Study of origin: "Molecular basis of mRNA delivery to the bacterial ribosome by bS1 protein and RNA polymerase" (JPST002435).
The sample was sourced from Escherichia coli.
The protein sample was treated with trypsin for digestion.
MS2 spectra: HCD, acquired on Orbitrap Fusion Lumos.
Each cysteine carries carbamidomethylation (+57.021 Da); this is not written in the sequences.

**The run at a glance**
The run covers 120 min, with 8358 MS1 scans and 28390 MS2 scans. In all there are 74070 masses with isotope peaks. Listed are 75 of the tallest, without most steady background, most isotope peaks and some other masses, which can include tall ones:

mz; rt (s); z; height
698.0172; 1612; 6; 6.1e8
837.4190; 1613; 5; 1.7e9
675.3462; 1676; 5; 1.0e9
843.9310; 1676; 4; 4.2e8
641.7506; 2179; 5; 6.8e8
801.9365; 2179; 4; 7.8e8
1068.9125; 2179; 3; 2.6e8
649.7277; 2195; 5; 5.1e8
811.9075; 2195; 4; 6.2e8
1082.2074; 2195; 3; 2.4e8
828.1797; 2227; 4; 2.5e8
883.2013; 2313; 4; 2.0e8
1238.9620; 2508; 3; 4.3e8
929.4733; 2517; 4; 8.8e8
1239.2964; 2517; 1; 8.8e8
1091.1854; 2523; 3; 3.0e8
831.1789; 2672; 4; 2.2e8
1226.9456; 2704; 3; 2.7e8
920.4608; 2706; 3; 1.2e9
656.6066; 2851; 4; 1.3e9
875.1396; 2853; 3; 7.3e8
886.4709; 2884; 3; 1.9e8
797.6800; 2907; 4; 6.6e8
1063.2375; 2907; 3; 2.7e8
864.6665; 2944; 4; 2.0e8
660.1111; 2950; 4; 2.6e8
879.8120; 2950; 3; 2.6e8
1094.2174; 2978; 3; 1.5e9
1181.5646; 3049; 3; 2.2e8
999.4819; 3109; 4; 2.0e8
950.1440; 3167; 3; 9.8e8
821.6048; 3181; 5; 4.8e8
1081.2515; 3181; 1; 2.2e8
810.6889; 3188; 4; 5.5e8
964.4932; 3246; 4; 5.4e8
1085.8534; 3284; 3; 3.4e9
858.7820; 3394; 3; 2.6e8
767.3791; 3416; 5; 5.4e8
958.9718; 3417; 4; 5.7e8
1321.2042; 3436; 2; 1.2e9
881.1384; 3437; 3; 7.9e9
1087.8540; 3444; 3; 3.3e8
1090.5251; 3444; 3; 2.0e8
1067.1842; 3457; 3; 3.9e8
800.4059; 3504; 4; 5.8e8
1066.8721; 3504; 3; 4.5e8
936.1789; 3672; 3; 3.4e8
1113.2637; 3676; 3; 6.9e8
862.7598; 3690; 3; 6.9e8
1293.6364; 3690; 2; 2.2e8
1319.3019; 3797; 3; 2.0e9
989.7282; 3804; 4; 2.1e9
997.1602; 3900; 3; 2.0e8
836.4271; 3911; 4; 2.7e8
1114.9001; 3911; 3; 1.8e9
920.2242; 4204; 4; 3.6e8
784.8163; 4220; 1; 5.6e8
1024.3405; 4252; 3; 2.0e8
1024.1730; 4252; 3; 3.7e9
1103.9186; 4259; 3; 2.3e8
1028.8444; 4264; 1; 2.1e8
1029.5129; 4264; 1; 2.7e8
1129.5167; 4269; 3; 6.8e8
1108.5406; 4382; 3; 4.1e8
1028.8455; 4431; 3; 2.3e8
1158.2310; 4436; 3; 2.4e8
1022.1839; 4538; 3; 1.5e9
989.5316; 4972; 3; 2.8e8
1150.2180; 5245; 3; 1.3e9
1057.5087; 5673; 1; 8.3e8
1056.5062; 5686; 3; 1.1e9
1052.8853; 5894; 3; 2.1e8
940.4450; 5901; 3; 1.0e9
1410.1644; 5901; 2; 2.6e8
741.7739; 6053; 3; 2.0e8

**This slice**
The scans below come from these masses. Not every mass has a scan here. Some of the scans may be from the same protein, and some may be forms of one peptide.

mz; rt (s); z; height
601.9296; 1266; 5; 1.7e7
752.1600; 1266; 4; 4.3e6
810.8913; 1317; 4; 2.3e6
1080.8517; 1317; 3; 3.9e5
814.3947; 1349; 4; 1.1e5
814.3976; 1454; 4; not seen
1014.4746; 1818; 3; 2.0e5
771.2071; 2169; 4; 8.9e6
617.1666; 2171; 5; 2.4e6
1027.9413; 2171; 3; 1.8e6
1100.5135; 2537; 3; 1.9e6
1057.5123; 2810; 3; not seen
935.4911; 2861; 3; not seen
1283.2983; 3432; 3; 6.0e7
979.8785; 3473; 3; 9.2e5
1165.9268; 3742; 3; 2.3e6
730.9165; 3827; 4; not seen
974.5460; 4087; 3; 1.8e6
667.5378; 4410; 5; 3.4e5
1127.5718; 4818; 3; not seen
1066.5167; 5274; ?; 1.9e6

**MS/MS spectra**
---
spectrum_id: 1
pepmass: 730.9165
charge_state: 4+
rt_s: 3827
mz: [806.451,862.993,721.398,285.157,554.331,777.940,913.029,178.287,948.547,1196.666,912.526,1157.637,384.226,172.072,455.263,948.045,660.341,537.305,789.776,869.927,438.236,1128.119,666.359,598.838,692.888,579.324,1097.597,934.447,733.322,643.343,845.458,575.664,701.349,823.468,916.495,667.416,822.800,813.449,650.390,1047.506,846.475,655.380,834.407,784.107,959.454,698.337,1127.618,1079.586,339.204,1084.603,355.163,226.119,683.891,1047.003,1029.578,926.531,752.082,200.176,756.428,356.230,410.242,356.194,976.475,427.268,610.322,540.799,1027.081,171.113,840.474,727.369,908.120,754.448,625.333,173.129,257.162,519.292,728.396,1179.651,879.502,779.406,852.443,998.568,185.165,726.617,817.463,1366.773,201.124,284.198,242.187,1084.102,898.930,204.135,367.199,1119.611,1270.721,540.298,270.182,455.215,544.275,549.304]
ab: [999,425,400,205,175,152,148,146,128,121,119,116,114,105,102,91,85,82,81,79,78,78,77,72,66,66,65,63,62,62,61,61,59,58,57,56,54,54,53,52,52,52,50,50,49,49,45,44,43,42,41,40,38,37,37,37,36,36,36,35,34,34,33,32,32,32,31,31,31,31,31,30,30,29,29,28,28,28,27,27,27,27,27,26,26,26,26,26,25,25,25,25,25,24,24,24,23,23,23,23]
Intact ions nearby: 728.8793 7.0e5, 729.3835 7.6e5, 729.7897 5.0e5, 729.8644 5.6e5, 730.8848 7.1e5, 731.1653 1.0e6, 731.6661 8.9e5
What it could be:
1. GNLVAVISNGTAVLGLGNIGALAGKPVMEGK (prob. 99%)
Peak assignments:
| m/z | ion |
|---|---|
| 171.113 | VA internal |
| 172.072 | b2 |
| 173.129 | IS-CO internal |
| 201.124 | IS internal |
| 204.135 | y2 |
| 257.162 | a3 |
| 270.182 | VAV internal |
| 284.198 | LVA internal |
| 285.157 | b3 |
| 356.194 | NIGA internal |
| 356.230 | a4 |
| 367.199 | b4-NH3 |
| 384.226 | b4 |
| 427.268 | a5 |
| 438.236 | b5-NH3 |
| 455.263 | b5 |
| 537.305 | b6-NH3 |
| 554.331 | b6 |
| 575.664 | y18^3+ |
| 579.324 | y12^2+ |
| 650.390 | b7-NH3 |
| 660.341 | y6 |
| 667.416 | b7 |
| 692.888 | y14^2+ |
| 721.398 | y15^2+ |
| 752.082 | y24^3+ |
| 754.448 | b8 |
| 777.940 | y16^2+ |
| 789.776 | y25^3+ |
| 806.451 | y17^2+ |
| 822.800 | y26^3+ |
| 845.458 | y8 |
| 846.475 | y27^3+ |
| 862.993 | y18^2+ |
| 879.502 | y28^3+ |
| 912.526 | y19^2+ |
| 913.029 | y19^2+ M+1 |
| 916.495 | y9 |
| 948.045 | y20^2+ |
| 948.547 | y20^2+ M+1 |
| 998.568 | y21^2+ |
| 1027.081 | y22^2+ |
| 1029.578 | y10 |
| 1079.586 | b12-H2O |
| 1084.102 | y23^2+ |
| 1084.603 | y23^2+ M+1 |
| 1097.597 | b12 |
| 1127.618 | y24^2+ |
| 1128.119 | y24^2+ M+1 |
| 1157.637 | y12 |
| 1179.651 | b13-NH3 |
| 1196.666 | b13 |
| 1270.721 | y13 |
| 1366.773 | b15 |

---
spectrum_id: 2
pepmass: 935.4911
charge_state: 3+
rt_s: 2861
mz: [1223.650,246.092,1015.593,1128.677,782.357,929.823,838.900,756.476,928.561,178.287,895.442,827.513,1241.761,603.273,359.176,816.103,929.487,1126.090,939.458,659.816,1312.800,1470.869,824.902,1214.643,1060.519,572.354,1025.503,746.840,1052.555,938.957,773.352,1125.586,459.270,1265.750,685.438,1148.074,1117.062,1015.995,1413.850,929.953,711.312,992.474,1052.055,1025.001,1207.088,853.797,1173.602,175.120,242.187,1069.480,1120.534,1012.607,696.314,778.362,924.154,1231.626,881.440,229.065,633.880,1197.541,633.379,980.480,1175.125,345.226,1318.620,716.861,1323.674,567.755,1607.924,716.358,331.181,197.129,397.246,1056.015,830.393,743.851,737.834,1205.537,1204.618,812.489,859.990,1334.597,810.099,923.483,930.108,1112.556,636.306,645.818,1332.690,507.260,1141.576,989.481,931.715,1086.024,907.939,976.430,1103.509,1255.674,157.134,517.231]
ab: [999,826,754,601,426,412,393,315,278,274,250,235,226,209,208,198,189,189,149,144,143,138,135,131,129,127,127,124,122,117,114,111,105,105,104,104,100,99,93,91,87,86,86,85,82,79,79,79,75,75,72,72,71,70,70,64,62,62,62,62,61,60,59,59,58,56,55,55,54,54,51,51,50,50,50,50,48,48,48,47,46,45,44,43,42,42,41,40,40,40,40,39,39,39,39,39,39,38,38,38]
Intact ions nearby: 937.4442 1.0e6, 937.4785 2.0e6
What it could be:
1. MNIPVFHDDQHGTAIISTAAILNGLR (prob. 99%)
Peak assignments:
| m/z | ion |
|---|---|
| 175.120 | y1 |
| 197.129 | PV internal |
| 229.065 | b2-NH3 |
| 246.092 | b2 |
| 331.181 | a3 |
| 345.226 | y3 |
| 359.176 | b3 |
| 459.270 | y4 |
| 572.354 | y5 |
| 685.438 | y6 |
| 696.314 | b12^2+ |
| 711.312 | PVFHDD internal |
| 737.834 | b13-H2O^2+ |
| 746.840 | b13^2+ |
| 756.476 | y7 |
| 773.352 | b14-H2O^2+ |
| 782.357 | b14^2+ |
| 816.103 | y23^3+ |
| 827.513 | y8 |
| 830.393 | b15-NH3^2+ |
| 838.900 | b15^2+ |
| 853.797 | y24^3+ |
| 859.990 | y17-NH3^2+ |
| 895.442 | b16^2+ |
| 928.561 | y9 |
| 929.487 | precursor-H2O^3+ |
| 929.823 | precursor-NH3^3+ |
| 929.953 | b17-H2O^2+ |
| 938.957 | b17^2+ |
| 939.458 | b17^2+ M+1 |
| 980.480 | b18-H2O^2+ |
| 989.481 | b18^2+ |
| 1015.593 | y10 |
| 1015.995 | b19-H2O^2+ |
| 1025.001 | b19^2+ |
| 1025.503 | b19^2+ M+1 |
| 1052.055 | y20^2+ |
| 1052.555 | y20^2+ M+1 |
| 1060.519 | b20^2+ |
| 1069.480 | b9 |
| 1117.062 | b21^2+ |
| 1125.586 | y21^2+ |
| 1126.090 | y21^2+ M+1 |
| 1128.677 | y11 |
| 1173.602 | b22^2+ |
| 1175.125 | y22^2+ |
| 1197.541 | b10 |
| 1214.643 | y23-H2O^2+ |
| 1223.650 | y23^2+ |
| 1241.761 | y12 |
| 1312.800 | y13 |
| 1334.597 | b11 |
| 1413.850 | y14 |
| 1470.869 | y15 |
| 1607.924 | y16 |

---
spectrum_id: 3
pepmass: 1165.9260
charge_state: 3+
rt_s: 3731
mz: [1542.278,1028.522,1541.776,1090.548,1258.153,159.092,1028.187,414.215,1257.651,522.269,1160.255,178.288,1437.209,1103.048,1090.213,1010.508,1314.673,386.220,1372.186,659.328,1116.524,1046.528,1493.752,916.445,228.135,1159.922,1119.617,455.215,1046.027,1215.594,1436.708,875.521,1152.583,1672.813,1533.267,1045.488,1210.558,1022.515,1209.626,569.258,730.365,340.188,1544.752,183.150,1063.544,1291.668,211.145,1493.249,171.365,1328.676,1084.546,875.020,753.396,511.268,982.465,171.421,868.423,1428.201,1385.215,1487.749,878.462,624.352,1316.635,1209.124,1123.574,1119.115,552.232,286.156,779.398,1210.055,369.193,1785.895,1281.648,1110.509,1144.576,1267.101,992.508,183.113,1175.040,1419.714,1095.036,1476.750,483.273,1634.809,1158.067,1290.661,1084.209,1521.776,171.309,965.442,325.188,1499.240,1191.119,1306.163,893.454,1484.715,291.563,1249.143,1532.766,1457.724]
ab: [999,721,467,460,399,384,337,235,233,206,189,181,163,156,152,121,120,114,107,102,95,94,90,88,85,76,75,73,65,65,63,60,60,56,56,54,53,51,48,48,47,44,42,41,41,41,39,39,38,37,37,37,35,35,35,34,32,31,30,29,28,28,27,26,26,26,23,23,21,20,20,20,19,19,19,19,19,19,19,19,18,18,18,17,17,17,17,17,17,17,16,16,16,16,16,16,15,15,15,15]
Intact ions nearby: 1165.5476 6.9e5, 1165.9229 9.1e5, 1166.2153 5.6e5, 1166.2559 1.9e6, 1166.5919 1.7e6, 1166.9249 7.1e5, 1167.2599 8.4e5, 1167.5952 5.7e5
What it could be:
1. AGVWPLEDNPLVNAPHIQSELVAEWAHPYSR (prob. 99%)
Peak assignments:
| m/z | ion |
|---|---|
| 159.092 | immonium W |
| 183.150 | PL-CO internal |
| 211.145 | PL internal |
| 228.135 | b3 |
| 286.156 | VW internal |
| 325.188 | NPL internal |
| 340.188 | PLE internal |
| 386.220 | a4 |
| 414.215 | b4 |
| 455.215 | PLED internal |
| 483.273 | a5 |
| 511.268 | b5 |
| 522.269 | y4 |
| 569.258 | PLEDN internal |
| 624.352 | b6 |
| 659.328 | y5 |
| 730.365 | y6 |
| 753.396 | b7 |
| 868.423 | b8 |
| 893.454 | y15^2+ |
| 916.445 | y7 |
| 965.442 | b9-NH3 |
| 982.465 | b9 |
| 1010.508 | y17^2+ |
| 1045.488 | y8 |
| 1046.027 | y18^2+ |
| 1046.528 | y18^2+ M+1 |
| 1084.546 | b20^2+ |
| 1090.213 | y28^3+ |
| 1090.548 | y28^3+ M+1 |
| 1103.048 | y19^2+ |
| 1116.524 | y9 |
| 1152.583 | y20^2+ |
| 1159.922 | precursor-H2O^3+ |
| 1160.255 | precursor-NH3^3+ |
| 1209.124 | y21^2+ |
| 1209.626 | y21^2+ M+1 |
| 1215.594 | y10 |
| 1249.143 | y22-NH3^2+ |
| 1257.651 | y22^2+ |
| 1258.153 | y22^2+ M+1 |
| 1281.648 | b24-H2O^2+ |
| 1290.661 | b24^2+ |
| 1291.668 | b12 |
| 1306.163 | y23-NH3^2+ |
| 1314.673 | y23^2+ |
| 1328.676 | y11 |
| 1372.186 | y24^2+ |
| 1428.201 | y25-NH3^2+ |
| 1436.708 | y25^2+ |
| 1437.209 | y25^2+ M+1 |
| 1457.724 | y12 |
| 1476.750 | b14 |
| 1487.749 | b27^2+ |
| 1493.249 | y26^2+ |
| 1493.752 | y26^2+ M+1 |
| 1532.766 | y27-H2O^2+ |
| 1533.267 | y27-NH3^2+ |
| 1541.776 | y27^2+ |
| 1542.278 | y27^2+ M+1 |
| 1544.752 | y13 |
| 1634.809 | y28^2+ |
| 1672.813 | y14 |
| 1785.895 | y15 |

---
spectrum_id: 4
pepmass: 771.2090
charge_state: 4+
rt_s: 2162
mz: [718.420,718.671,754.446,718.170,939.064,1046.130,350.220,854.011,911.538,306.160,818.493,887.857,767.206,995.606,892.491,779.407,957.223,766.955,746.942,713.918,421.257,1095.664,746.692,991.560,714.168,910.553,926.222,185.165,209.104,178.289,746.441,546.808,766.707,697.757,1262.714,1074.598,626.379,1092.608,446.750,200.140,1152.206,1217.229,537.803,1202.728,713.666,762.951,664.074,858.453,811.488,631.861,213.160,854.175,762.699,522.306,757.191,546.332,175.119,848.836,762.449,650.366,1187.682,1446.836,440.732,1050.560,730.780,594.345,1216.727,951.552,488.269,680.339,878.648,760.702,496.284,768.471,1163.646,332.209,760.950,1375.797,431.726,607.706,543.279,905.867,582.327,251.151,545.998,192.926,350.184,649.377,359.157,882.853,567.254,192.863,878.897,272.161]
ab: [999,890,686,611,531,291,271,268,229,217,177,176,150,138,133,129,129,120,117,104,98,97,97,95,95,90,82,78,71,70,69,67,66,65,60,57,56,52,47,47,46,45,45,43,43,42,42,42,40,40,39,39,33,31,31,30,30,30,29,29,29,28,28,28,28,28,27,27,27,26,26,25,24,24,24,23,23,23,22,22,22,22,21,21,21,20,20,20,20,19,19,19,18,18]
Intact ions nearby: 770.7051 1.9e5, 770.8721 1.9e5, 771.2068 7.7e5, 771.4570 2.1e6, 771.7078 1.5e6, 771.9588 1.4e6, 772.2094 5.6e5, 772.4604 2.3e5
What it could be:
1. VLHATQELVTLGLAKPILIGRPNVIEMR (prob. 99%)
Peak assignments:
| m/z | ion |
|---|---|
| 175.119 | y1 |
| 185.165 | a2 |
| 200.140 | AK internal |
| 209.104 | HA internal |
| 213.160 | b2 |
| 251.151 | LH internal |
| 272.161 | TLG internal |
| 306.160 | y2 |
| 332.209 | b3-H2O |
| 350.220 | b3 |
| 359.157 | TQE internal |
| 421.257 | b4 |
| 446.750 | b8^2+ |
| 496.284 | b9^2+ |
| 522.306 | b5 |
| 537.803 | b10-H2O^2+ |
| 545.998 | y14^3+ |
| 546.332 | y14^3+ M+1 |
| 546.808 | b10^2+ |
| 594.345 | b11-H2O^2+ |
| 626.379 | y17^3+ |
| 631.861 | b12^2+ |
| 649.377 | y11^2+ |
| 650.366 | b6 |
| 664.074 | y18^3+ |
| 697.757 | y19^3+ |
| 718.170 | y26^4+ |
| 718.420 | y26^4+ M+1 |
| 718.671 | y26^4+ M+2 |
| 730.780 | y20^3+ |
| 746.441 | y27^4+ |
| 746.692 | y27^4+ M+1 |
| 746.942 | y27^4+ M+2 |
| 754.446 | y13^2+ |
| 766.707 | precursor-H2O^4+ |
| 766.955 | precursor-NH3^4+ |
| 767.206 | precursor-NH3^4+ M+1 |
| 768.471 | y21^3+ |
| 779.407 | b7 |
| 811.488 | y22^3+ |
| 818.493 | y14^2+ |
| 854.011 | y15^2+ |
| 854.175 | y23^3+ |
| 858.453 | y7 |
| 887.857 | y24^3+ |
| 892.491 | b8 |
| 910.553 | y16^2+ |
| 911.538 | y25^3+ |
| 926.222 | b26^3+ |
| 939.064 | y17^2+ |
| 957.223 | y26^3+ |
| 991.560 | b9 |
| 995.606 | y18^2+ |
| 1046.130 | y19^2+ |
| 1074.598 | b10-H2O |
| 1092.608 | b10 |
| 1095.664 | y20^2+ |
| 1152.206 | y21^2+ |
| 1187.682 | b11-H2O |
| 1216.727 | y22^2+ |
| 1217.229 | y22^2+ M+1 |
| 1262.714 | b12 |
| 1375.797 | b13 |
| 1446.836 | b14 |

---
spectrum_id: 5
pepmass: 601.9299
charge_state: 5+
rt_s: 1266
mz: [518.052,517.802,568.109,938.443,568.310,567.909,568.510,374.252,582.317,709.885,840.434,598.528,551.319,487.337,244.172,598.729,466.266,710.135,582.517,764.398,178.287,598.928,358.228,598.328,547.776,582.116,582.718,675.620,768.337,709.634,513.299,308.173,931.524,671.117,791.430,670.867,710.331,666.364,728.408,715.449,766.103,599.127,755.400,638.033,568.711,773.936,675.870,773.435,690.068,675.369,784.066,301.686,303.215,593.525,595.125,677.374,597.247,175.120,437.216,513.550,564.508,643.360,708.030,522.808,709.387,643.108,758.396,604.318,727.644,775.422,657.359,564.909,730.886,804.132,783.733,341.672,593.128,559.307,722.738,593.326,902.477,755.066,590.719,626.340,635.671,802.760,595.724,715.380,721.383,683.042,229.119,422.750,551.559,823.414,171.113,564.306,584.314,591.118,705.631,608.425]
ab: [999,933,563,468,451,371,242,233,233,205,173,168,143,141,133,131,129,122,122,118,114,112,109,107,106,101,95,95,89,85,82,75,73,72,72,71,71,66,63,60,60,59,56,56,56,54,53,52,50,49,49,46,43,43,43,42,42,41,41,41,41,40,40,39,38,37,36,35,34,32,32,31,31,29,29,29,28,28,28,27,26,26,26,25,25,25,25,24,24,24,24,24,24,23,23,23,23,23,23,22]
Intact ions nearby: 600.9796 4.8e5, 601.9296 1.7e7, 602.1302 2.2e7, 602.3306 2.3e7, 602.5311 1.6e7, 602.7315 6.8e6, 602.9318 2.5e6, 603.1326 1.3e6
What it could be:
1. VAHECILDIRPLKEETGISELDIAKR (prob. 99%)
Peak assignments:
| m/z | ion |
|---|---|
| 171.113 | b2 |
| 175.120 | y1 |
| 244.172 | y4^2+ |
| 301.686 | y5^2+ |
| 303.215 | y2 |
| 308.173 | b3 |
| 358.228 | y6^2+ |
| 374.252 | y3 |
| 422.750 | y7^2+ |
| 437.216 | b4 |
| 466.266 | y8^2+ |
| 487.337 | y4 |
| 522.808 | y9^2+ |
| 551.319 | y10^2+ |
| 567.909 | y24^5+ |
| 568.109 | y24^5+ M+1 |
| 568.310 | y24^5+ M+2 |
| 568.510 | y24^5+ M+3 |
| 582.116 | y25^5+ |
| 582.317 | y25^5+ M+1 |
| 582.517 | y25^5+ M+2 |
| 582.718 | y25^5+ M+3 |
| 593.326 | y11-NH3^2+ |
| 597.247 | b5 |
| 598.328 | precursor-H2O^5+ |
| 598.528 | precursor-NH3^5+ |
| 598.729 | precursor-NH3^5+ M+1 |
| 598.928 | precursor-NH3^5+ M+2 |
| 599.127 | precursor-NH3^5+ M+3 |
| 604.318 | b10^2+ |
| 635.671 | b16^3+ |
| 657.359 | y12-H2O^2+ |
| 666.364 | y12^2+ |
| 690.068 | y18^3+ |
| 709.387 | b12^2+ |
| 710.331 | b6 |
| 715.449 | y6 |
| 721.383 | b19^3+ |
| 728.408 | y19^3+ |
| 730.886 | y13^2+ |
| 764.398 | b20^3+ |
| 766.103 | y20^3+ |
| 773.435 | b13^2+ |
| 773.936 | b13^2+ M+1 |
| 823.414 | b7 |
| 840.434 | b22^3+ |
| 902.477 | b15^2+ |
| 931.524 | y8 |
| 938.443 | b8 |

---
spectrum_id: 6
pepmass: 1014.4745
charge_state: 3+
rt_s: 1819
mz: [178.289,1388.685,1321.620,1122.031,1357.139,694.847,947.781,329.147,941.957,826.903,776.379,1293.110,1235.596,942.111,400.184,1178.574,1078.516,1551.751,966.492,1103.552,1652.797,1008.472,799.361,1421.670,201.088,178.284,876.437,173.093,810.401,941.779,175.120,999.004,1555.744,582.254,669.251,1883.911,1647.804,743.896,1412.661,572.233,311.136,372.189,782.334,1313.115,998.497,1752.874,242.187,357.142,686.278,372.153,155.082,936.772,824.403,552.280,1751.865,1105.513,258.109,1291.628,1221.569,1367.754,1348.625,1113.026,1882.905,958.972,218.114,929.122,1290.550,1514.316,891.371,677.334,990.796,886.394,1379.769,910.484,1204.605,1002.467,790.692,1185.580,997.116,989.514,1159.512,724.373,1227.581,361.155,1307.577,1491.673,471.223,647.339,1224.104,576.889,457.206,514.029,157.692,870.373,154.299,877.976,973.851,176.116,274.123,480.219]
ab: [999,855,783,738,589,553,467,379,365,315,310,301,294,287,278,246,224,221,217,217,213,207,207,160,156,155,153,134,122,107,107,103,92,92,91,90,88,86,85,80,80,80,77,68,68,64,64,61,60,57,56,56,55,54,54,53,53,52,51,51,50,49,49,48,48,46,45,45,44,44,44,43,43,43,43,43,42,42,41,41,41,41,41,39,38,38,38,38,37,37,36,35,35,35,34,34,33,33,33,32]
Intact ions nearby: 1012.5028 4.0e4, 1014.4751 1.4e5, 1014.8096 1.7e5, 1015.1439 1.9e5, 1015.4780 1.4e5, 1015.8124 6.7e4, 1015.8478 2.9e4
What it could be:
1. AEQAGDNLSCIMVTYPSTHGVYEETIR (prob. 99%)
Peak assignments:
| m/z | ion |
|---|---|
| 173.093 | a2 |
| 175.120 | y1 |
| 201.088 | b2 |
| 258.109 | EQ internal |
| 274.123 | CI internal |
| 311.136 | b3-H2O |
| 329.147 | b3 |
| 361.155 | LSC internal |
| 372.153 | QAGD internal |
| 372.189 | a4 |
| 400.184 | b4 |
| 457.206 | b5 |
| 480.219 | PSTHG internal |
| 552.280 | y9^2+ |
| 572.233 | b6 |
| 647.339 | y5 |
| 669.251 | b7-NH3 |
| 686.278 | b7 |
| 694.847 | y12^2+ |
| 776.379 | y13^2+ |
| 782.334 | b8-NH3 |
| 799.361 | b8 |
| 810.401 | y6 |
| 826.903 | y14^2+ |
| 876.437 | y15^2+ |
| 886.394 | b9 |
| 941.957 | y16^2+ |
| 947.781 | y25^3+ |
| 966.492 | y8 |
| 990.796 | y26^3+ |
| 998.497 | y17^2+ |
| 999.004 | y17^2+ M+1 |
| 1008.472 | precursor-H2O^3+ |
| 1078.516 | y18^2+ |
| 1103.552 | y9 |
| 1113.026 | y19-H2O^2+ |
| 1122.031 | y19^2+ |
| 1159.512 | b11 |
| 1178.574 | y20^2+ |
| 1204.605 | y10 |
| 1235.596 | y21^2+ |
| 1290.550 | b12 |
| 1291.628 | y11 |
| 1293.110 | y22^2+ |
| 1313.115 | y23-NH3^2+ |
| 1321.620 | y23^2+ |
| 1348.625 | y24-NH3^2+ |
| 1357.139 | y24^2+ |
| 1388.685 | y12 |
| 1412.661 | y25-NH3^2+ |
| 1551.751 | y13 |
| 1652.797 | y14 |
| 1751.865 | y15 |
| 1752.874 | y15 M+1 |
| 1882.905 | y16 |
| 1883.911 | y16 M+1 |

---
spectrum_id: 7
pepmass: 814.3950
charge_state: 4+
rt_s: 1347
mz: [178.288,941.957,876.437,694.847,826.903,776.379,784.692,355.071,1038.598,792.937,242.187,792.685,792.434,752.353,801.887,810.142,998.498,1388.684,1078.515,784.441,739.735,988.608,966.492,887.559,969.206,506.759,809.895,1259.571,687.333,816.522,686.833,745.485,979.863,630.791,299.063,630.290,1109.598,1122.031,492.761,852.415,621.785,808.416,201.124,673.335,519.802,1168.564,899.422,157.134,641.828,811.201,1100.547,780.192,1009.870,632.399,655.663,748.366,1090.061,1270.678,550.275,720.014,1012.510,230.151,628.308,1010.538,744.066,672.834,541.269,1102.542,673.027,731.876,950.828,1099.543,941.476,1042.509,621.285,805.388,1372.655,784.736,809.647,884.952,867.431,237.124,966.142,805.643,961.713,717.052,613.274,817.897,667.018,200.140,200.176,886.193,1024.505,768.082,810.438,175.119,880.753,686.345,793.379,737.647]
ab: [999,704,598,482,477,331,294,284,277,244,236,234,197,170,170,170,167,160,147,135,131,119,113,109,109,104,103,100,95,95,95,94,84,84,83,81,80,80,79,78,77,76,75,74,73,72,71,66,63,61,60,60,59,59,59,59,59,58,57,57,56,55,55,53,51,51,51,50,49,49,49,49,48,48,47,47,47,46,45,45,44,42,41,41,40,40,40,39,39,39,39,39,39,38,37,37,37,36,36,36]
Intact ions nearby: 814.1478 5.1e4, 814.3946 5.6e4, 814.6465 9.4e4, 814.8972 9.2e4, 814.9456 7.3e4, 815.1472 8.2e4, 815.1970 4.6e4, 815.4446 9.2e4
What it could be:
1. AKAE[Methyl]QAGDNLSCIMVTYPSTHGVYEETIR (prob. 25%)
2. AKAEQAGD[Methyl]NLSCIMVTYPSTHGVYEETIR (prob. 10%)
The peaks do not settle the modification site.
Peak assignments, taking the likeliest candidate:
| m/z | ion |
|---|---|
| 175.119 | y1 |
| 200.140 | b2 |
| 201.124 | LS internal |
| 506.759 | b10^2+ |
| 541.269 | b11-H2O^2+ |
| 550.275 | b11^2+ |
| 621.285 | b12-H2O^2+ |
| 628.308 | y16^3+ |
| 630.290 | b12^2+ |
| 630.791 | b12^2+ M+1 |
| 686.833 | b13^2+ |
| 687.333 | b13^2+ M+1 |
| 694.847 | y12^2+ |
| 752.353 | b14^2+ |
| 776.379 | y13^2+ |
| 793.379 | y6-NH3 |
| 801.887 | b15^2+ |
| 809.895 | precursor-H2O^4+ |
| 810.142 | precursor-NH3^4+ |
| 817.897 | y14-H2O^2+ |
| 826.903 | y14^2+ |
| 852.415 | b16^2+ |
| 867.431 | y15-H2O^2+ |
| 876.437 | y15^2+ |
| 899.422 | b9 |
| 941.957 | y16^2+ |
| 966.492 | y8 |
| 998.498 | y17^2+ |
| 1012.510 | b10 |
| 1078.515 | y18^2+ |
| 1099.543 | b11 |
| 1100.547 | b11 M+1 |
| 1122.031 | y19^2+ |
| 1259.571 | b12 |
| 1372.655 | b13 |
| 1388.684 | y12 |

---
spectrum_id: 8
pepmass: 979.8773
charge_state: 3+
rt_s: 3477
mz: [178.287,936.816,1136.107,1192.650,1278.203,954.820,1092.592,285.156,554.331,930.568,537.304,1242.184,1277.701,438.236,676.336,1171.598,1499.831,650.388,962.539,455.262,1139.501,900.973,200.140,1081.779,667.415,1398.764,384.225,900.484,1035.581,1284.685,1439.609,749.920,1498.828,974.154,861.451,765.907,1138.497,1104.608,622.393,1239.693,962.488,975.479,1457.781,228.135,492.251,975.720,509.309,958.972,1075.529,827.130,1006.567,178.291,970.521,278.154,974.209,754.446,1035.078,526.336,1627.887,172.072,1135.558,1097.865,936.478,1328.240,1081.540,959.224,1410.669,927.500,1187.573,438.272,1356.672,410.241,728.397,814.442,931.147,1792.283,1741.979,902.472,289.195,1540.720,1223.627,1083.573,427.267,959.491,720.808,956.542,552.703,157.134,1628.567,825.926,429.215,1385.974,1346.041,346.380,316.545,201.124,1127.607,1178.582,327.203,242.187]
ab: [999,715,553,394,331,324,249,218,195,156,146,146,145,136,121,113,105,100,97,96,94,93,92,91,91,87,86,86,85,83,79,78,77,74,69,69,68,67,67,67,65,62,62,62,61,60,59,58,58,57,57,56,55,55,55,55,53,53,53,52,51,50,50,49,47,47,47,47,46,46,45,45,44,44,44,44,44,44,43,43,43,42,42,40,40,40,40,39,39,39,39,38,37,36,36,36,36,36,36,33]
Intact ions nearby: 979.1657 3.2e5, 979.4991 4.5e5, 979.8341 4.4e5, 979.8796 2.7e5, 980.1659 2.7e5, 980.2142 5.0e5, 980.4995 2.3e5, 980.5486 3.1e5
Relative to scan 1, this peptide measures about 16.97 Da heavier. The peaks in common include that scan's b2, b3, b4, b5, b6, b7 and b8. Moved by the same mass, divided by the ion's charge: scan 1's y23^2+ to 1092.592, y24^2+ to 1136.107.
What it could be:
1. GNLVAVISN[Deamidated]GTAVLGLGNIGALAGKPVM[Oxidation]EGK (prob. 85%)
Peak assignments:
| m/z | ion |
|---|---|
| 172.072 | b2 |
| 228.135 | GLG internal |
| 285.156 | b3 |
| 327.203 | NLV internal |
| 384.225 | b4 |
| 427.267 | a5 |
| 438.236 | b5-NH3 |
| 455.262 | b5 |
| 526.336 | a6 |
| 537.304 | b6-NH3 |
| 554.331 | b6 |
| 650.388 | b7-NH3 |
| 667.415 | b7 |
| 676.336 | y6 |
| 754.446 | b8 |
| 814.442 | y17^2+ |
| 861.451 | y8 |
| 974.209 | precursor-NH3^3+ |
| 1006.567 | y21^2+ |
| 1035.078 | y22^2+ |
| 1035.581 | y22^2+ M+1 |
| 1092.592 | y23^2+ |
| 1136.107 | y24^2+ |
| 1192.650 | y25^2+ |
| 1242.184 | y26^2+ |
| 1277.701 | y27^2+ |
| 1278.203 | y27^2+ M+1 |
| 1457.781 | y15 |
| 1627.887 | y17 |

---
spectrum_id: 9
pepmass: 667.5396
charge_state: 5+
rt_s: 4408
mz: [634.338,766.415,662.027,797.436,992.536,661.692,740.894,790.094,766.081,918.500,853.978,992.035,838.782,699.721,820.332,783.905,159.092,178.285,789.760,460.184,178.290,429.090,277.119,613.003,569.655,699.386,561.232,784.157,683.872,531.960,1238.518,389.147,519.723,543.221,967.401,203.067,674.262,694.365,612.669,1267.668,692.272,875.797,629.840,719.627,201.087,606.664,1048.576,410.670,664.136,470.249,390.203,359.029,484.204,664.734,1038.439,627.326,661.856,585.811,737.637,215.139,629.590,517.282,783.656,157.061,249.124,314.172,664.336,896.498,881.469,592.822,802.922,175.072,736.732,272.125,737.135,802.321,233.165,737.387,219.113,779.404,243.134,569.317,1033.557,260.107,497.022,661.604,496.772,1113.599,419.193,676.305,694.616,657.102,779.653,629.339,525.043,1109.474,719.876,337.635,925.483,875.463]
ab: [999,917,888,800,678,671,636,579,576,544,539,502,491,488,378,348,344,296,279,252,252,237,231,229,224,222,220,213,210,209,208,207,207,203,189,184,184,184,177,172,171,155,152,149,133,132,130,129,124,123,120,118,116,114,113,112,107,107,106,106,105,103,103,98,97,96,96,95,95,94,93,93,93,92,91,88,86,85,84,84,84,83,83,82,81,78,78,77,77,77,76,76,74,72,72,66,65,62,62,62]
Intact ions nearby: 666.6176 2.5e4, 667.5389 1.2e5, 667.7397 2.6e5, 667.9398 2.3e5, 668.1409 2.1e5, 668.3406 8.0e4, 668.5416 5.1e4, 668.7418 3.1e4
What it could be:
1. SDWATMQFAAEIFEILNVPHHVEVVSAHR (prob. 99%)
Peak assignments:
| m/z | ion |
|---|---|
| 159.092 | immonium W |
| 175.072 | a2 |
| 201.087 | AE internal |
| 203.067 | b2 |
| 215.139 | EI-CO internal |
| 219.113 | FA internal |
| 243.134 | EI internal |
| 249.124 | FE-CO internal |
| 260.107 | MQ internal |
| 272.125 | AAE internal |
| 277.119 | FE internal |
| 314.172 | AEI internal |
| 389.147 | b3 |
| 390.203 | EIF internal |
| 419.193 | FAAE internal |
| 460.184 | b4 |
| 470.249 | y4 |
| 517.282 | y9^2+ |
| 531.960 | y14^3+ |
| 543.221 | b5-H2O |
| 561.232 | b5 |
| 569.317 | y5 |
| 569.655 | y15^3+ |
| 585.811 | y10^2+ |
| 612.669 | y16^3+ |
| 613.003 | y16^3+ M+1 |
| 634.338 | y11^2+ |
| 661.692 | y17^3+ |
| 662.027 | y17^3+ M+1 |
| 664.136 | precursor-NH3^5+ |
| 664.336 | precursor-NH3^5+ M+1 |
| 674.262 | b6-H2O |
| 683.872 | y12^2+ |
| 692.272 | b6 |
| 699.386 | y18^3+ |
| 699.721 | y18^3+ M+1 |
| 740.894 | y13^2+ |
| 766.081 | y20^3+ |
| 766.415 | y20^3+ M+1 |
| 789.760 | y21^3+ |
| 790.094 | y21^3+ M+1 |
| 797.436 | y7 |
| 802.321 | b7-H2O |
| 820.332 | b7 |
| 838.782 | y22^3+ |
| 853.978 | y15^2+ |
| 881.469 | y23^3+ |
| 896.498 | y8 |
| 918.500 | y16^2+ |
| 967.401 | b8 |
| 992.035 | y17^2+ |
| 992.536 | y17^2+ M+1 |
| 1033.557 | y9 |
| 1038.439 | b9 |
| 1048.576 | y18^2+ |
| 1109.474 | b10 |
| 1238.518 | b11 |
| 1267.668 | y11 |

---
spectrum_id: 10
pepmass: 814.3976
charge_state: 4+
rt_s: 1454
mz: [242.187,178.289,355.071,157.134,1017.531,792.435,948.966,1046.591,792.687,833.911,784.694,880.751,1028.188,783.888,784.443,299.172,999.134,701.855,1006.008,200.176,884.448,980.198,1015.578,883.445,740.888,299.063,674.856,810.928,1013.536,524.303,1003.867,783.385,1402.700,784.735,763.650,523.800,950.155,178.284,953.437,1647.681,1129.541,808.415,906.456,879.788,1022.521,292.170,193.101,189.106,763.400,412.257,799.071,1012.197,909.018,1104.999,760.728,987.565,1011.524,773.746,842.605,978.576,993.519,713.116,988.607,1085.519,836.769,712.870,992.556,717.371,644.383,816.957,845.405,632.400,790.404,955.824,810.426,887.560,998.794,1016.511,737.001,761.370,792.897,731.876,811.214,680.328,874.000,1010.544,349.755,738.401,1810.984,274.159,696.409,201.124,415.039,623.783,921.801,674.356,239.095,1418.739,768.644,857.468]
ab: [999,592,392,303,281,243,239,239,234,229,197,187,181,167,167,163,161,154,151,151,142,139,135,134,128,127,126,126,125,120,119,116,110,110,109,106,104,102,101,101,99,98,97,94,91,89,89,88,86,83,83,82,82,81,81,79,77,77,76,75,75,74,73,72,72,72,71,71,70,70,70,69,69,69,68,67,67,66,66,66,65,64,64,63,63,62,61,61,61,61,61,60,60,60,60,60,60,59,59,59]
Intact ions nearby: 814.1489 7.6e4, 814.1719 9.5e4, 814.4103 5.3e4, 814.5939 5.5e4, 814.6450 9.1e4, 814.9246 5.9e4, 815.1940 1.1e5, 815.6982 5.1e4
What it could be:
1. AKAEQAGDNLSCIMVTYPSTHGVYE[Methyl]ETIR (prob. 20%)
2. AKAEQAGDNLSCIMVTYPSTHGVYEE[Methyl]TIR (prob. 20%)
The peaks do not settle the modification site.
Peak assignments, taking the likeliest candidate:
| m/z | ion |
|---|---|
| 701.855 | y12^2+ |
| 783.385 | y13^2+ |
| 783.888 | y13^2+ M+1 |
| 833.911 | y14^2+ |
| 845.405 | b16^2+ |
| 883.445 | y15^2+ |
| 906.456 | y7-NH3 |
| 948.966 | y16^2+ |
| 1085.519 | b11 |
| 1402.700 | y12 |

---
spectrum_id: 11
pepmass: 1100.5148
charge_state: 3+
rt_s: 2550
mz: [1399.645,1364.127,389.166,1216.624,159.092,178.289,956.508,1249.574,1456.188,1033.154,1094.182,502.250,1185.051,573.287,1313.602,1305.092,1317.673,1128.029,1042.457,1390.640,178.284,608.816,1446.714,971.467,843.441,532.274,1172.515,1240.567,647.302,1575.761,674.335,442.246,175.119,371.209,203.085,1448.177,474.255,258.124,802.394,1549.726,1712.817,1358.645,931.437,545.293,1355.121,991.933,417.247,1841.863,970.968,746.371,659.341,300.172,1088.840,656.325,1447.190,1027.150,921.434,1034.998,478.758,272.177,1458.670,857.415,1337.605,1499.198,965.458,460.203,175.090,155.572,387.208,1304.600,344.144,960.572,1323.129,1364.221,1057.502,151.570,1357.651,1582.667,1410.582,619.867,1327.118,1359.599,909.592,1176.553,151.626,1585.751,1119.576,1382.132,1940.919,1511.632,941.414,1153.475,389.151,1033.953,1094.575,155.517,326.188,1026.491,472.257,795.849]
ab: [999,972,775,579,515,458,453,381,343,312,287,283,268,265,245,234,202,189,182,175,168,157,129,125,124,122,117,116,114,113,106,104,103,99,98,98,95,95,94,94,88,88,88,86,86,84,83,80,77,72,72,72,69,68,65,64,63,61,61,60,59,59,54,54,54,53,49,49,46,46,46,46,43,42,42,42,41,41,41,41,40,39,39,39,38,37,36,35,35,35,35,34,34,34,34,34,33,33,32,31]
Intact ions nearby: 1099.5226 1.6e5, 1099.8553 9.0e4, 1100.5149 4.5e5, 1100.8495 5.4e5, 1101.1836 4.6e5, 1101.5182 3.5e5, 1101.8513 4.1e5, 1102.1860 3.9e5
What it could be:
1. MAWLATQENGEQVEHEETPYPLVDDLER (prob. 99%)
Peak assignments:
| m/z | ion |
|---|---|
| 159.092 | immonium W |
| 175.090 | a2 |
| 175.119 | y1 |
| 203.085 | b2 |
| 258.124 | y4-NH3^2+ |
| 272.177 | WL-CO internal |
| 300.172 | WL internal |
| 344.144 | DDL internal |
| 371.209 | AWL internal |
| 389.166 | b3 |
| 417.247 | y3 |
| 442.246 | AWLA internal |
| 472.257 | WLAT internal |
| 474.255 | a4 |
| 478.758 | y8^2+ |
| 502.250 | b4 |
| 532.274 | y4 |
| 545.293 | a5 |
| 573.287 | b5 |
| 608.816 | y10^2+ |
| 647.302 | y5 |
| 656.325 | b6-H2O |
| 659.341 | y11^2+ |
| 674.335 | b6 |
| 746.371 | y6 |
| 802.394 | b7 |
| 921.434 | y15^2+ |
| 931.437 | b8 |
| 956.508 | y8 |
| 970.968 | y16^2+ |
| 971.467 | y16^2+ M+1 |
| 991.933 | b17^2+ |
| 1026.491 | y17-NH3^2+ |
| 1033.154 | y26^3+ |
| 1033.953 | b18-NH3^2+ |
| 1034.998 | y17^2+ |
| 1042.457 | b18^2+ |
| 1119.576 | y9 |
| 1128.029 | y19^2+ |
| 1172.515 | b20^2+ |
| 1185.051 | y20^2+ |
| 1216.624 | y10 |
| 1240.567 | y21-H2O^2+ |
| 1249.574 | y21^2+ |
| 1304.600 | y22-H2O^2+ |
| 1305.092 | y22-NH3^2+ |
| 1313.602 | y22^2+ |
| 1317.673 | y11 |
| 1327.118 | b23^2+ |
| 1355.121 | y23-H2O^2+ |
| 1359.599 | b12 |
| 1364.127 | y23^2+ |
| 1390.640 | y24-H2O^2+ |
| 1399.645 | y24^2+ |
| 1446.714 | y12 |
| 1447.190 | y25-H2O^2+ |
| 1456.188 | y25^2+ |
| 1458.670 | b13 |
| 1575.761 | y13 |
| 1712.817 | y14 |
| 1841.863 | y15 |
| 1940.919 | y16 |

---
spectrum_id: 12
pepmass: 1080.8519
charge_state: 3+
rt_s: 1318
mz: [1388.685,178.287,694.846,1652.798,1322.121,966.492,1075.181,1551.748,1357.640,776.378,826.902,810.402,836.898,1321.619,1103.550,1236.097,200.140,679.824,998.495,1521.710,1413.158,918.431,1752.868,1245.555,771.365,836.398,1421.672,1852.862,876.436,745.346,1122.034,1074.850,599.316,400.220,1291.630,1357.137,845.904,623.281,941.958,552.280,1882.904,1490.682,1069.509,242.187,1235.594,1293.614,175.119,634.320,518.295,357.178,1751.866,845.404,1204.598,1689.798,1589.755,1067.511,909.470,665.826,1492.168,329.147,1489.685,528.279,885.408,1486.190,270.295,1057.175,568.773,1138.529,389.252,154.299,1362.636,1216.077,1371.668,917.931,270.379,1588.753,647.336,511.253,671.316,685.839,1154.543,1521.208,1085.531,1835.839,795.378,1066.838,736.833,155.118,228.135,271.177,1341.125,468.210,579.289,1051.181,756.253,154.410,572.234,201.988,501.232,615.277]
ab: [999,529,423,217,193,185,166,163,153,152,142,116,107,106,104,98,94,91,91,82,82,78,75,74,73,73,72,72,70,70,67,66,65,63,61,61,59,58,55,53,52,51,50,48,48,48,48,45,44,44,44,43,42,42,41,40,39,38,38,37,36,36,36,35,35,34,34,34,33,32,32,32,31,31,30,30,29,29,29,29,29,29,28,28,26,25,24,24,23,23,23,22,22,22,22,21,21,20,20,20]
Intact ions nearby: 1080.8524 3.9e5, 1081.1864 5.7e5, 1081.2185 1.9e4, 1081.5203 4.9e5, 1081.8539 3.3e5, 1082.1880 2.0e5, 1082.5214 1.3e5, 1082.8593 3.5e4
Compared with scan 6, this peptide measures about 199.13 Da heavier. Recurring here: that scan's y15, y15^2+, y16, y16^2+, y19^2+, y21^2+, y23^2+ and y24^2+. Shifted by that mass: that scan's b2 to 400.220 (b4 here), b3 to 528.279 (b5 here), b4 to 599.316 (b6 here), b6 to 771.365 (b8 here), b7 to 885.408 (b9 here).
What it could be:
1. AKAEQAGDNLSCIMVTYPSTHGVYEETIR (prob. 99%)
Peak assignments:
| m/z | ion |
|---|---|
| 175.119 | y1 |
| 200.140 | b2 |
| 228.135 | NL internal |
| 271.177 | b3 |
| 329.147 | AEQ internal |
| 389.252 | y3 |
| 400.220 | b4 |
| 511.253 | b5-NH3 |
| 518.295 | y4 |
| 528.279 | b5 |
| 552.280 | y9^2+ |
| 579.289 | PSTHGV internal |
| 599.316 | b6 |
| 623.281 | b12^2+ |
| 647.336 | y5 |
| 671.316 | b13-NH3^2+ |
| 679.824 | b13^2+ |
| 685.839 | y12-H2O^2+ |
| 694.846 | y12^2+ |
| 736.833 | b14-NH3^2+ |
| 745.346 | b14^2+ |
| 771.365 | b8 |
| 776.378 | y13^2+ |
| 810.402 | y6 |
| 826.902 | y14^2+ |
| 836.398 | b16-H2O^2+ |
| 836.898 | b16-NH3^2+ |
| 845.404 | b16^2+ |
| 845.904 | b16^2+ M+1 |
| 876.436 | y15^2+ |
| 885.408 | b9 |
| 909.470 | y7 |
| 917.931 | b17-H2O^2+ |
| 941.958 | y16^2+ |
| 966.492 | y8 |
| 998.495 | b10 |
| 1057.175 | y28^3+ |
| 1067.511 | b11-H2O |
| 1069.509 | b20^2+ |
| 1074.850 | precursor-H2O^3+ |
| 1075.181 | precursor-NH3^3+ |
| 1085.531 | b11 |
| 1103.550 | y9 |
| 1122.034 | y19^2+ |
| 1204.598 | y10 |
| 1216.077 | b23^2+ |
| 1235.594 | y21^2+ |
| 1236.097 | y21^2+ M+1 |
| 1245.555 | b12 |
| 1291.630 | y11 |
| 1321.619 | y23^2+ |
| 1322.121 | y23^2+ M+1 |
| 1357.137 | y24^2+ |
| 1357.640 | y24^2+ M+1 |
| 1371.668 | y12-NH3 |
| 1388.685 | y12 |
| 1489.685 | b14 |
| 1490.682 | b14 M+1 |
| 1521.208 | y27^2+ |
| 1521.710 | y27^2+ M+1 |
| 1551.748 | y13 |
| 1588.753 | b15 |
| 1589.755 | b15 M+1 |
| 1652.798 | y14 |
| 1689.798 | b16 |
| 1751.866 | y15 |
| 1752.868 | y15 M+1 |
| 1835.839 | b17-NH3 |
| 1852.862 | b17 |
| 1882.904 | y16 |

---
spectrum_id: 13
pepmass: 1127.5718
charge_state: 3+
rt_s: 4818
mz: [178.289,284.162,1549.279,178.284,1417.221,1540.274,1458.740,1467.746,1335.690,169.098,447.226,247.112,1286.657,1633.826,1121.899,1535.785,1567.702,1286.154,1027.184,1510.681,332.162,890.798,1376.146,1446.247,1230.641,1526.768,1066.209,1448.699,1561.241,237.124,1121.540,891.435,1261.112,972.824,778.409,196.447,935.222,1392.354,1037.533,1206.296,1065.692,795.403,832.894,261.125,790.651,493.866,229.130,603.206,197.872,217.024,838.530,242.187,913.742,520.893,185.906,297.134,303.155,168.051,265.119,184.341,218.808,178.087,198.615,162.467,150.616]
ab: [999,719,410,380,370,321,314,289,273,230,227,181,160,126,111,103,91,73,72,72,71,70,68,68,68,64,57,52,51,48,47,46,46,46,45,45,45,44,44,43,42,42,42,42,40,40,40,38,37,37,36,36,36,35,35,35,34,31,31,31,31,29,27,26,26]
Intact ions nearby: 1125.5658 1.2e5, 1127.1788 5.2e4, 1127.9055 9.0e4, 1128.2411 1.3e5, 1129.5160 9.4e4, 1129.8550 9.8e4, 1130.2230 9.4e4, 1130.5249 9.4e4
What it could be:
1. TNIESLHLELSEDVLAEIEAVHQVYTYPAP (prob. 90%)
Peak assignments:
| m/z | ion |
|---|---|
| 169.098 | y2-H2O |
| 237.124 | YT-CO internal |
| 261.125 | YP internal |
| 265.119 | YT internal |
| 284.162 | y3 |
| 332.162 | YPA internal |
| 447.226 | y4 |
| 795.403 | b7 |
| 1037.533 | b9 |
| 1121.899 | precursor-NH3^3+ |
| 1286.154 | b23^2+ |
| 1286.657 | b23^2+ M+1 |
| 1335.690 | b24^2+ |
| 1417.221 | b25^2+ |
| 1458.740 | b26-H2O^2+ |
| 1467.746 | b26^2+ |
| 1526.768 | y27^2+ |
| 1540.274 | b27-H2O^2+ |
| 1549.279 | b27^2+ |

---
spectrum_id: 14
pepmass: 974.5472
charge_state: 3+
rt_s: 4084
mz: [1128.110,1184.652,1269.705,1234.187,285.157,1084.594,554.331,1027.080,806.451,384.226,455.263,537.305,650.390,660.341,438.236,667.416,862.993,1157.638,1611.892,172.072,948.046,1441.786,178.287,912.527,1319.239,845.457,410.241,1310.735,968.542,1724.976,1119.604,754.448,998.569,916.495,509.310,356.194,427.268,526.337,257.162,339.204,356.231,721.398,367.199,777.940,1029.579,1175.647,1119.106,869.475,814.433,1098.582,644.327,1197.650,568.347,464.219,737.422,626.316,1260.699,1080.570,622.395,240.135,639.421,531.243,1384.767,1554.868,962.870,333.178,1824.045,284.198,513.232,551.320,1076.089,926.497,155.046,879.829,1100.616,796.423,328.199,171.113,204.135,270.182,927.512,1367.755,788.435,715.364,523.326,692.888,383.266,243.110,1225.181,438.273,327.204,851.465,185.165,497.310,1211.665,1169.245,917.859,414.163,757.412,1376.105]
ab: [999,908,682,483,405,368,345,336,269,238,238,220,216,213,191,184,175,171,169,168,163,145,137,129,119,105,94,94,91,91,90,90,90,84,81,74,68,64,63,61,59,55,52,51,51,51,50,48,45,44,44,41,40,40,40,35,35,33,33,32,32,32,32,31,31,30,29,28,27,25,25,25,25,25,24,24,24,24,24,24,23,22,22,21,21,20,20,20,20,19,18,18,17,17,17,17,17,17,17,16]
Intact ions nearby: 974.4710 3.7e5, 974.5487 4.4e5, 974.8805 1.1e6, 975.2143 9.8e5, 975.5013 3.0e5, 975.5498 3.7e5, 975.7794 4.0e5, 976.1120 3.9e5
Against scan 1, the neutral mass is about 0.98 Da heavier. Shared peaks include scan 1's y15^2+, y16^2+, y17^2+, y18^2+, y19^2+, y20^2+, y21^2+ and y22^2+. Shifted by that mass, divided by the ion's charge: scan 1's b12 to 1098.582, b13 to 1197.650, b15 to 1367.755, y23^2+ to 1084.594, y24^2+ to 1128.110.
What it could be:
1. GNLVAVISN[Deamidated]GTAVLGLGNIGALAGKPVMEGK (prob. 99%)
Peak assignments:
| m/z | ion |
|---|---|
| 155.046 | b2-NH3 |
| 171.113 | VA internal |
| 172.072 | b2 |
| 204.135 | y2 |
| 257.162 | a3 |
| 270.182 | VAV internal |
| 284.198 | LVA internal |
| 285.157 | b3 |
| 327.204 | NLV internal |
| 333.178 | y3 |
| 356.194 | NIGA internal |
| 356.231 | a4 |
| 367.199 | b4-NH3 |
| 383.266 | LVAV internal |
| 384.226 | b4 |
| 427.268 | a5 |
| 438.236 | b5-NH3 |
| 455.263 | b5 |
| 464.219 | y4 |
| 526.337 | a6 |
| 537.305 | b6-NH3 |
| 554.331 | b6 |
| 639.421 | a7 |
| 650.390 | b7-NH3 |
| 660.341 | y6 |
| 667.416 | b7 |
| 692.888 | y14^2+ |
| 721.398 | y15^2+ |
| 737.422 | b8-NH3 |
| 754.448 | b8 |
| 777.940 | y16^2+ |
| 788.435 | y7 |
| 806.451 | y17^2+ |
| 845.457 | y8 |
| 851.465 | b9-H2O |
| 862.993 | y18^2+ |
| 869.475 | b9 |
| 879.829 | y28^3+ |
| 912.527 | y19^2+ |
| 916.495 | y9 |
| 926.497 | b10 |
| 948.046 | y20^2+ |
| 968.542 | precursor-H2O^3+ |
| 998.569 | y21^2+ |
| 1027.080 | y22^2+ |
| 1029.579 | y10 |
| 1076.089 | y23-NH3^2+ |
| 1080.570 | b12-H2O |
| 1084.594 | y23^2+ |
| 1098.582 | b12 |
| 1100.616 | y11 |
| 1119.106 | y24-H2O^2+ |
| 1119.604 | y24-NH3^2+ |
| 1128.110 | y24^2+ |
| 1157.638 | y12 |
| 1175.647 | y25-H2O^2+ |
| 1184.652 | y25^2+ |
| 1197.650 | b13 |
| 1225.181 | y26-H2O^2+ |
| 1234.187 | y26^2+ |
| 1260.699 | y27-H2O^2+ |
| 1269.705 | y27^2+ |
| 1310.735 | b14 |
| 1319.239 | y28^2+ |
| 1367.755 | b15 |
| 1384.767 | y14 |
| 1441.786 | y15 |
| 1554.868 | y16 |
| 1611.892 | y17 |
| 1724.976 | y18 |
| 1824.045 | y19 |

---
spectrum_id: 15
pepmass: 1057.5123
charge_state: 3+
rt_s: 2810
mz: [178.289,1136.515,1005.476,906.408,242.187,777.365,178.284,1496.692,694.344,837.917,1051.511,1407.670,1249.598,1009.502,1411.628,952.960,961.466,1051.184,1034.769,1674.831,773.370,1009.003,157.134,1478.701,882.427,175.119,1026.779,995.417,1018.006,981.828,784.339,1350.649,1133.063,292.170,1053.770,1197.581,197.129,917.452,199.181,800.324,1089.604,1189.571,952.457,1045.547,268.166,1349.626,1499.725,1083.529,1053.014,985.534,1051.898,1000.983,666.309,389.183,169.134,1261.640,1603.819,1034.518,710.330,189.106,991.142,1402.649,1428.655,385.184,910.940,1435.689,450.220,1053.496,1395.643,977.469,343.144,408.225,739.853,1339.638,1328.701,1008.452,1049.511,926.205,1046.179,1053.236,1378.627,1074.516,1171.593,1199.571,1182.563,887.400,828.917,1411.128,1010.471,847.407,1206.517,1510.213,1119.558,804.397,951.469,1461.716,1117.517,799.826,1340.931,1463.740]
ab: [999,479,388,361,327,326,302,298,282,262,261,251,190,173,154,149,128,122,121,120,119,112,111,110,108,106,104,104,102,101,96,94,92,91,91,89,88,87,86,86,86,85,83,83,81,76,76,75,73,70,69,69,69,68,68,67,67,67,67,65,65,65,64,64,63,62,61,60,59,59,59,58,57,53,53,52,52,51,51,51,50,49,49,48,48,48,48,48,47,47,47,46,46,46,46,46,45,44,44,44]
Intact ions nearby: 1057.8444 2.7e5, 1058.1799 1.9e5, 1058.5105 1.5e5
What it could be:
1. LIDYGFHAPTM[Oxidation]SFPVAGTLMVEPTESESK (prob. 90%)
Peak assignments:
| m/z | ion |
|---|---|
| 169.134 | PV-CO internal |
| 197.129 | PV internal |
| 199.181 | a2 |
| 268.166 | PVA internal |
| 389.183 | y7^2+ |
| 450.220 | y4 |
| 666.309 | b12-H2O^2+ |
| 739.853 | y14^2+ |
| 777.365 | y7 |
| 828.917 | y16-H2O^2+ |
| 837.917 | y16^2+ |
| 882.427 | b16^2+ |
| 906.408 | y8 |
| 910.940 | b17^2+ |
| 917.452 | b8 |
| 952.457 | b18-H2O^2+ |
| 952.960 | b18-H2O^2+ M+1 |
| 961.466 | b18^2+ |
| 1005.476 | y9 |
| 1009.003 | b19-H2O^2+ |
| 1009.502 | b19-H2O^2+ M+1 |
| 1018.006 | b19^2+ |
| 1051.511 | precursor-H2O^3+ |
| 1074.516 | b20-H2O^2+ |
| 1083.529 | b20^2+ |
| 1133.063 | b21^2+ |
| 1136.515 | y10 |
| 1197.581 | b22^2+ |
| 1249.598 | y11 |
| 1349.626 | b12 |
| 1350.649 | y12 |
| 1407.670 | y13 |
| 1478.701 | y14 |
| 1496.692 | b13 |
| 1674.831 | y16 |

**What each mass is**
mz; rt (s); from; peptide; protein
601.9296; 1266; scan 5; VAHECILDIRPLKEETGISELDIAKR; gcvP
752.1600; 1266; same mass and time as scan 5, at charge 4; VAHECILDIRPLKEETGISELDIAKR; gcvP
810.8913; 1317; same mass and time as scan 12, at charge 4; AKAEQAGDNLSCIMVTYPSTHGVYEETIR; gcvP
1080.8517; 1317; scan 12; AKAEQAGDNLSCIMVTYPSTHGVYEETIR; gcvP
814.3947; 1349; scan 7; AKAE[Methyl]QAGDNLSCIMVTYPSTHGVYEETIR (only a guess); gcvP, if the peptide is right
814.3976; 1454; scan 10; AKAEQAGDNLSCIMVTYPSTHGVYE[Methyl]ETIR (only a guess); gcvP, if the peptide is right
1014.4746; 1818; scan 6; AEQAGDNLSCIMVTYPSTHGVYEETIR; gcvP
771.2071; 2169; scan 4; VLHATQELVTLGLAKPILIGRPNVIEMR; maeB
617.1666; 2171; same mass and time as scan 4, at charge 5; VLHATQELVTLGLAKPILIGRPNVIEMR; maeB
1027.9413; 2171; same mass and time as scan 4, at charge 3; VLHATQELVTLGLAKPILIGRPNVIEMR; maeB
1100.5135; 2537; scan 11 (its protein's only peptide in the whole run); MAWLATQENGEQVEHEETPYPLVDDLER; trmJ (rests on one peptide)
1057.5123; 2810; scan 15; LIDYGFHAPTM[Oxidation]SFPVAGTLMVEPTESESK; gcvP
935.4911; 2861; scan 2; MNIPVFHDDQHGTAIISTAAILNGLR; maeB
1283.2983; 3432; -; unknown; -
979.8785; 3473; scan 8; GNLVAVISN[Deamidated]GTAVLGLGNIGALAGKPVM[Oxidation]EGK; maeB
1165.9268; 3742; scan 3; AGVWPLEDNPLVNAPHIQSELVAEWAHPYSR; gcvP
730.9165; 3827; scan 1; GNLVAVISNGTAVLGLGNIGALAGKPVMEGK; maeB
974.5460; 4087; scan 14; GNLVAVISN[Deamidated]GTAVLGLGNIGALAGKPVMEGK; maeB
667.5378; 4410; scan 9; SDWATMQFAAEIFEILNVPHHVEVVSAHR; purE
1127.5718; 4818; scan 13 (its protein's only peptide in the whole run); TNIESLHLELSEDVLAEIEAVHQVYTYPAP; tas (rests on one peptide)
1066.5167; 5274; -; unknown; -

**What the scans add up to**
- Scans 1, 2, 4, 8 and 14: 3 peptides of NADP-dependent malic enzyme (maeB, P76558). These scans cover residues 64-94, 154-179 and 455-482 of its 759 residues.
- Scans 3, 5, 6, 12 and 15: 5 peptides of Glycine dehydrogenase (decarboxylating) (gcvP, P33195). These scans cover residues 637-665, 811-865 and 887-917 of its 957 residues. Scans 7 and 10 may belong here too.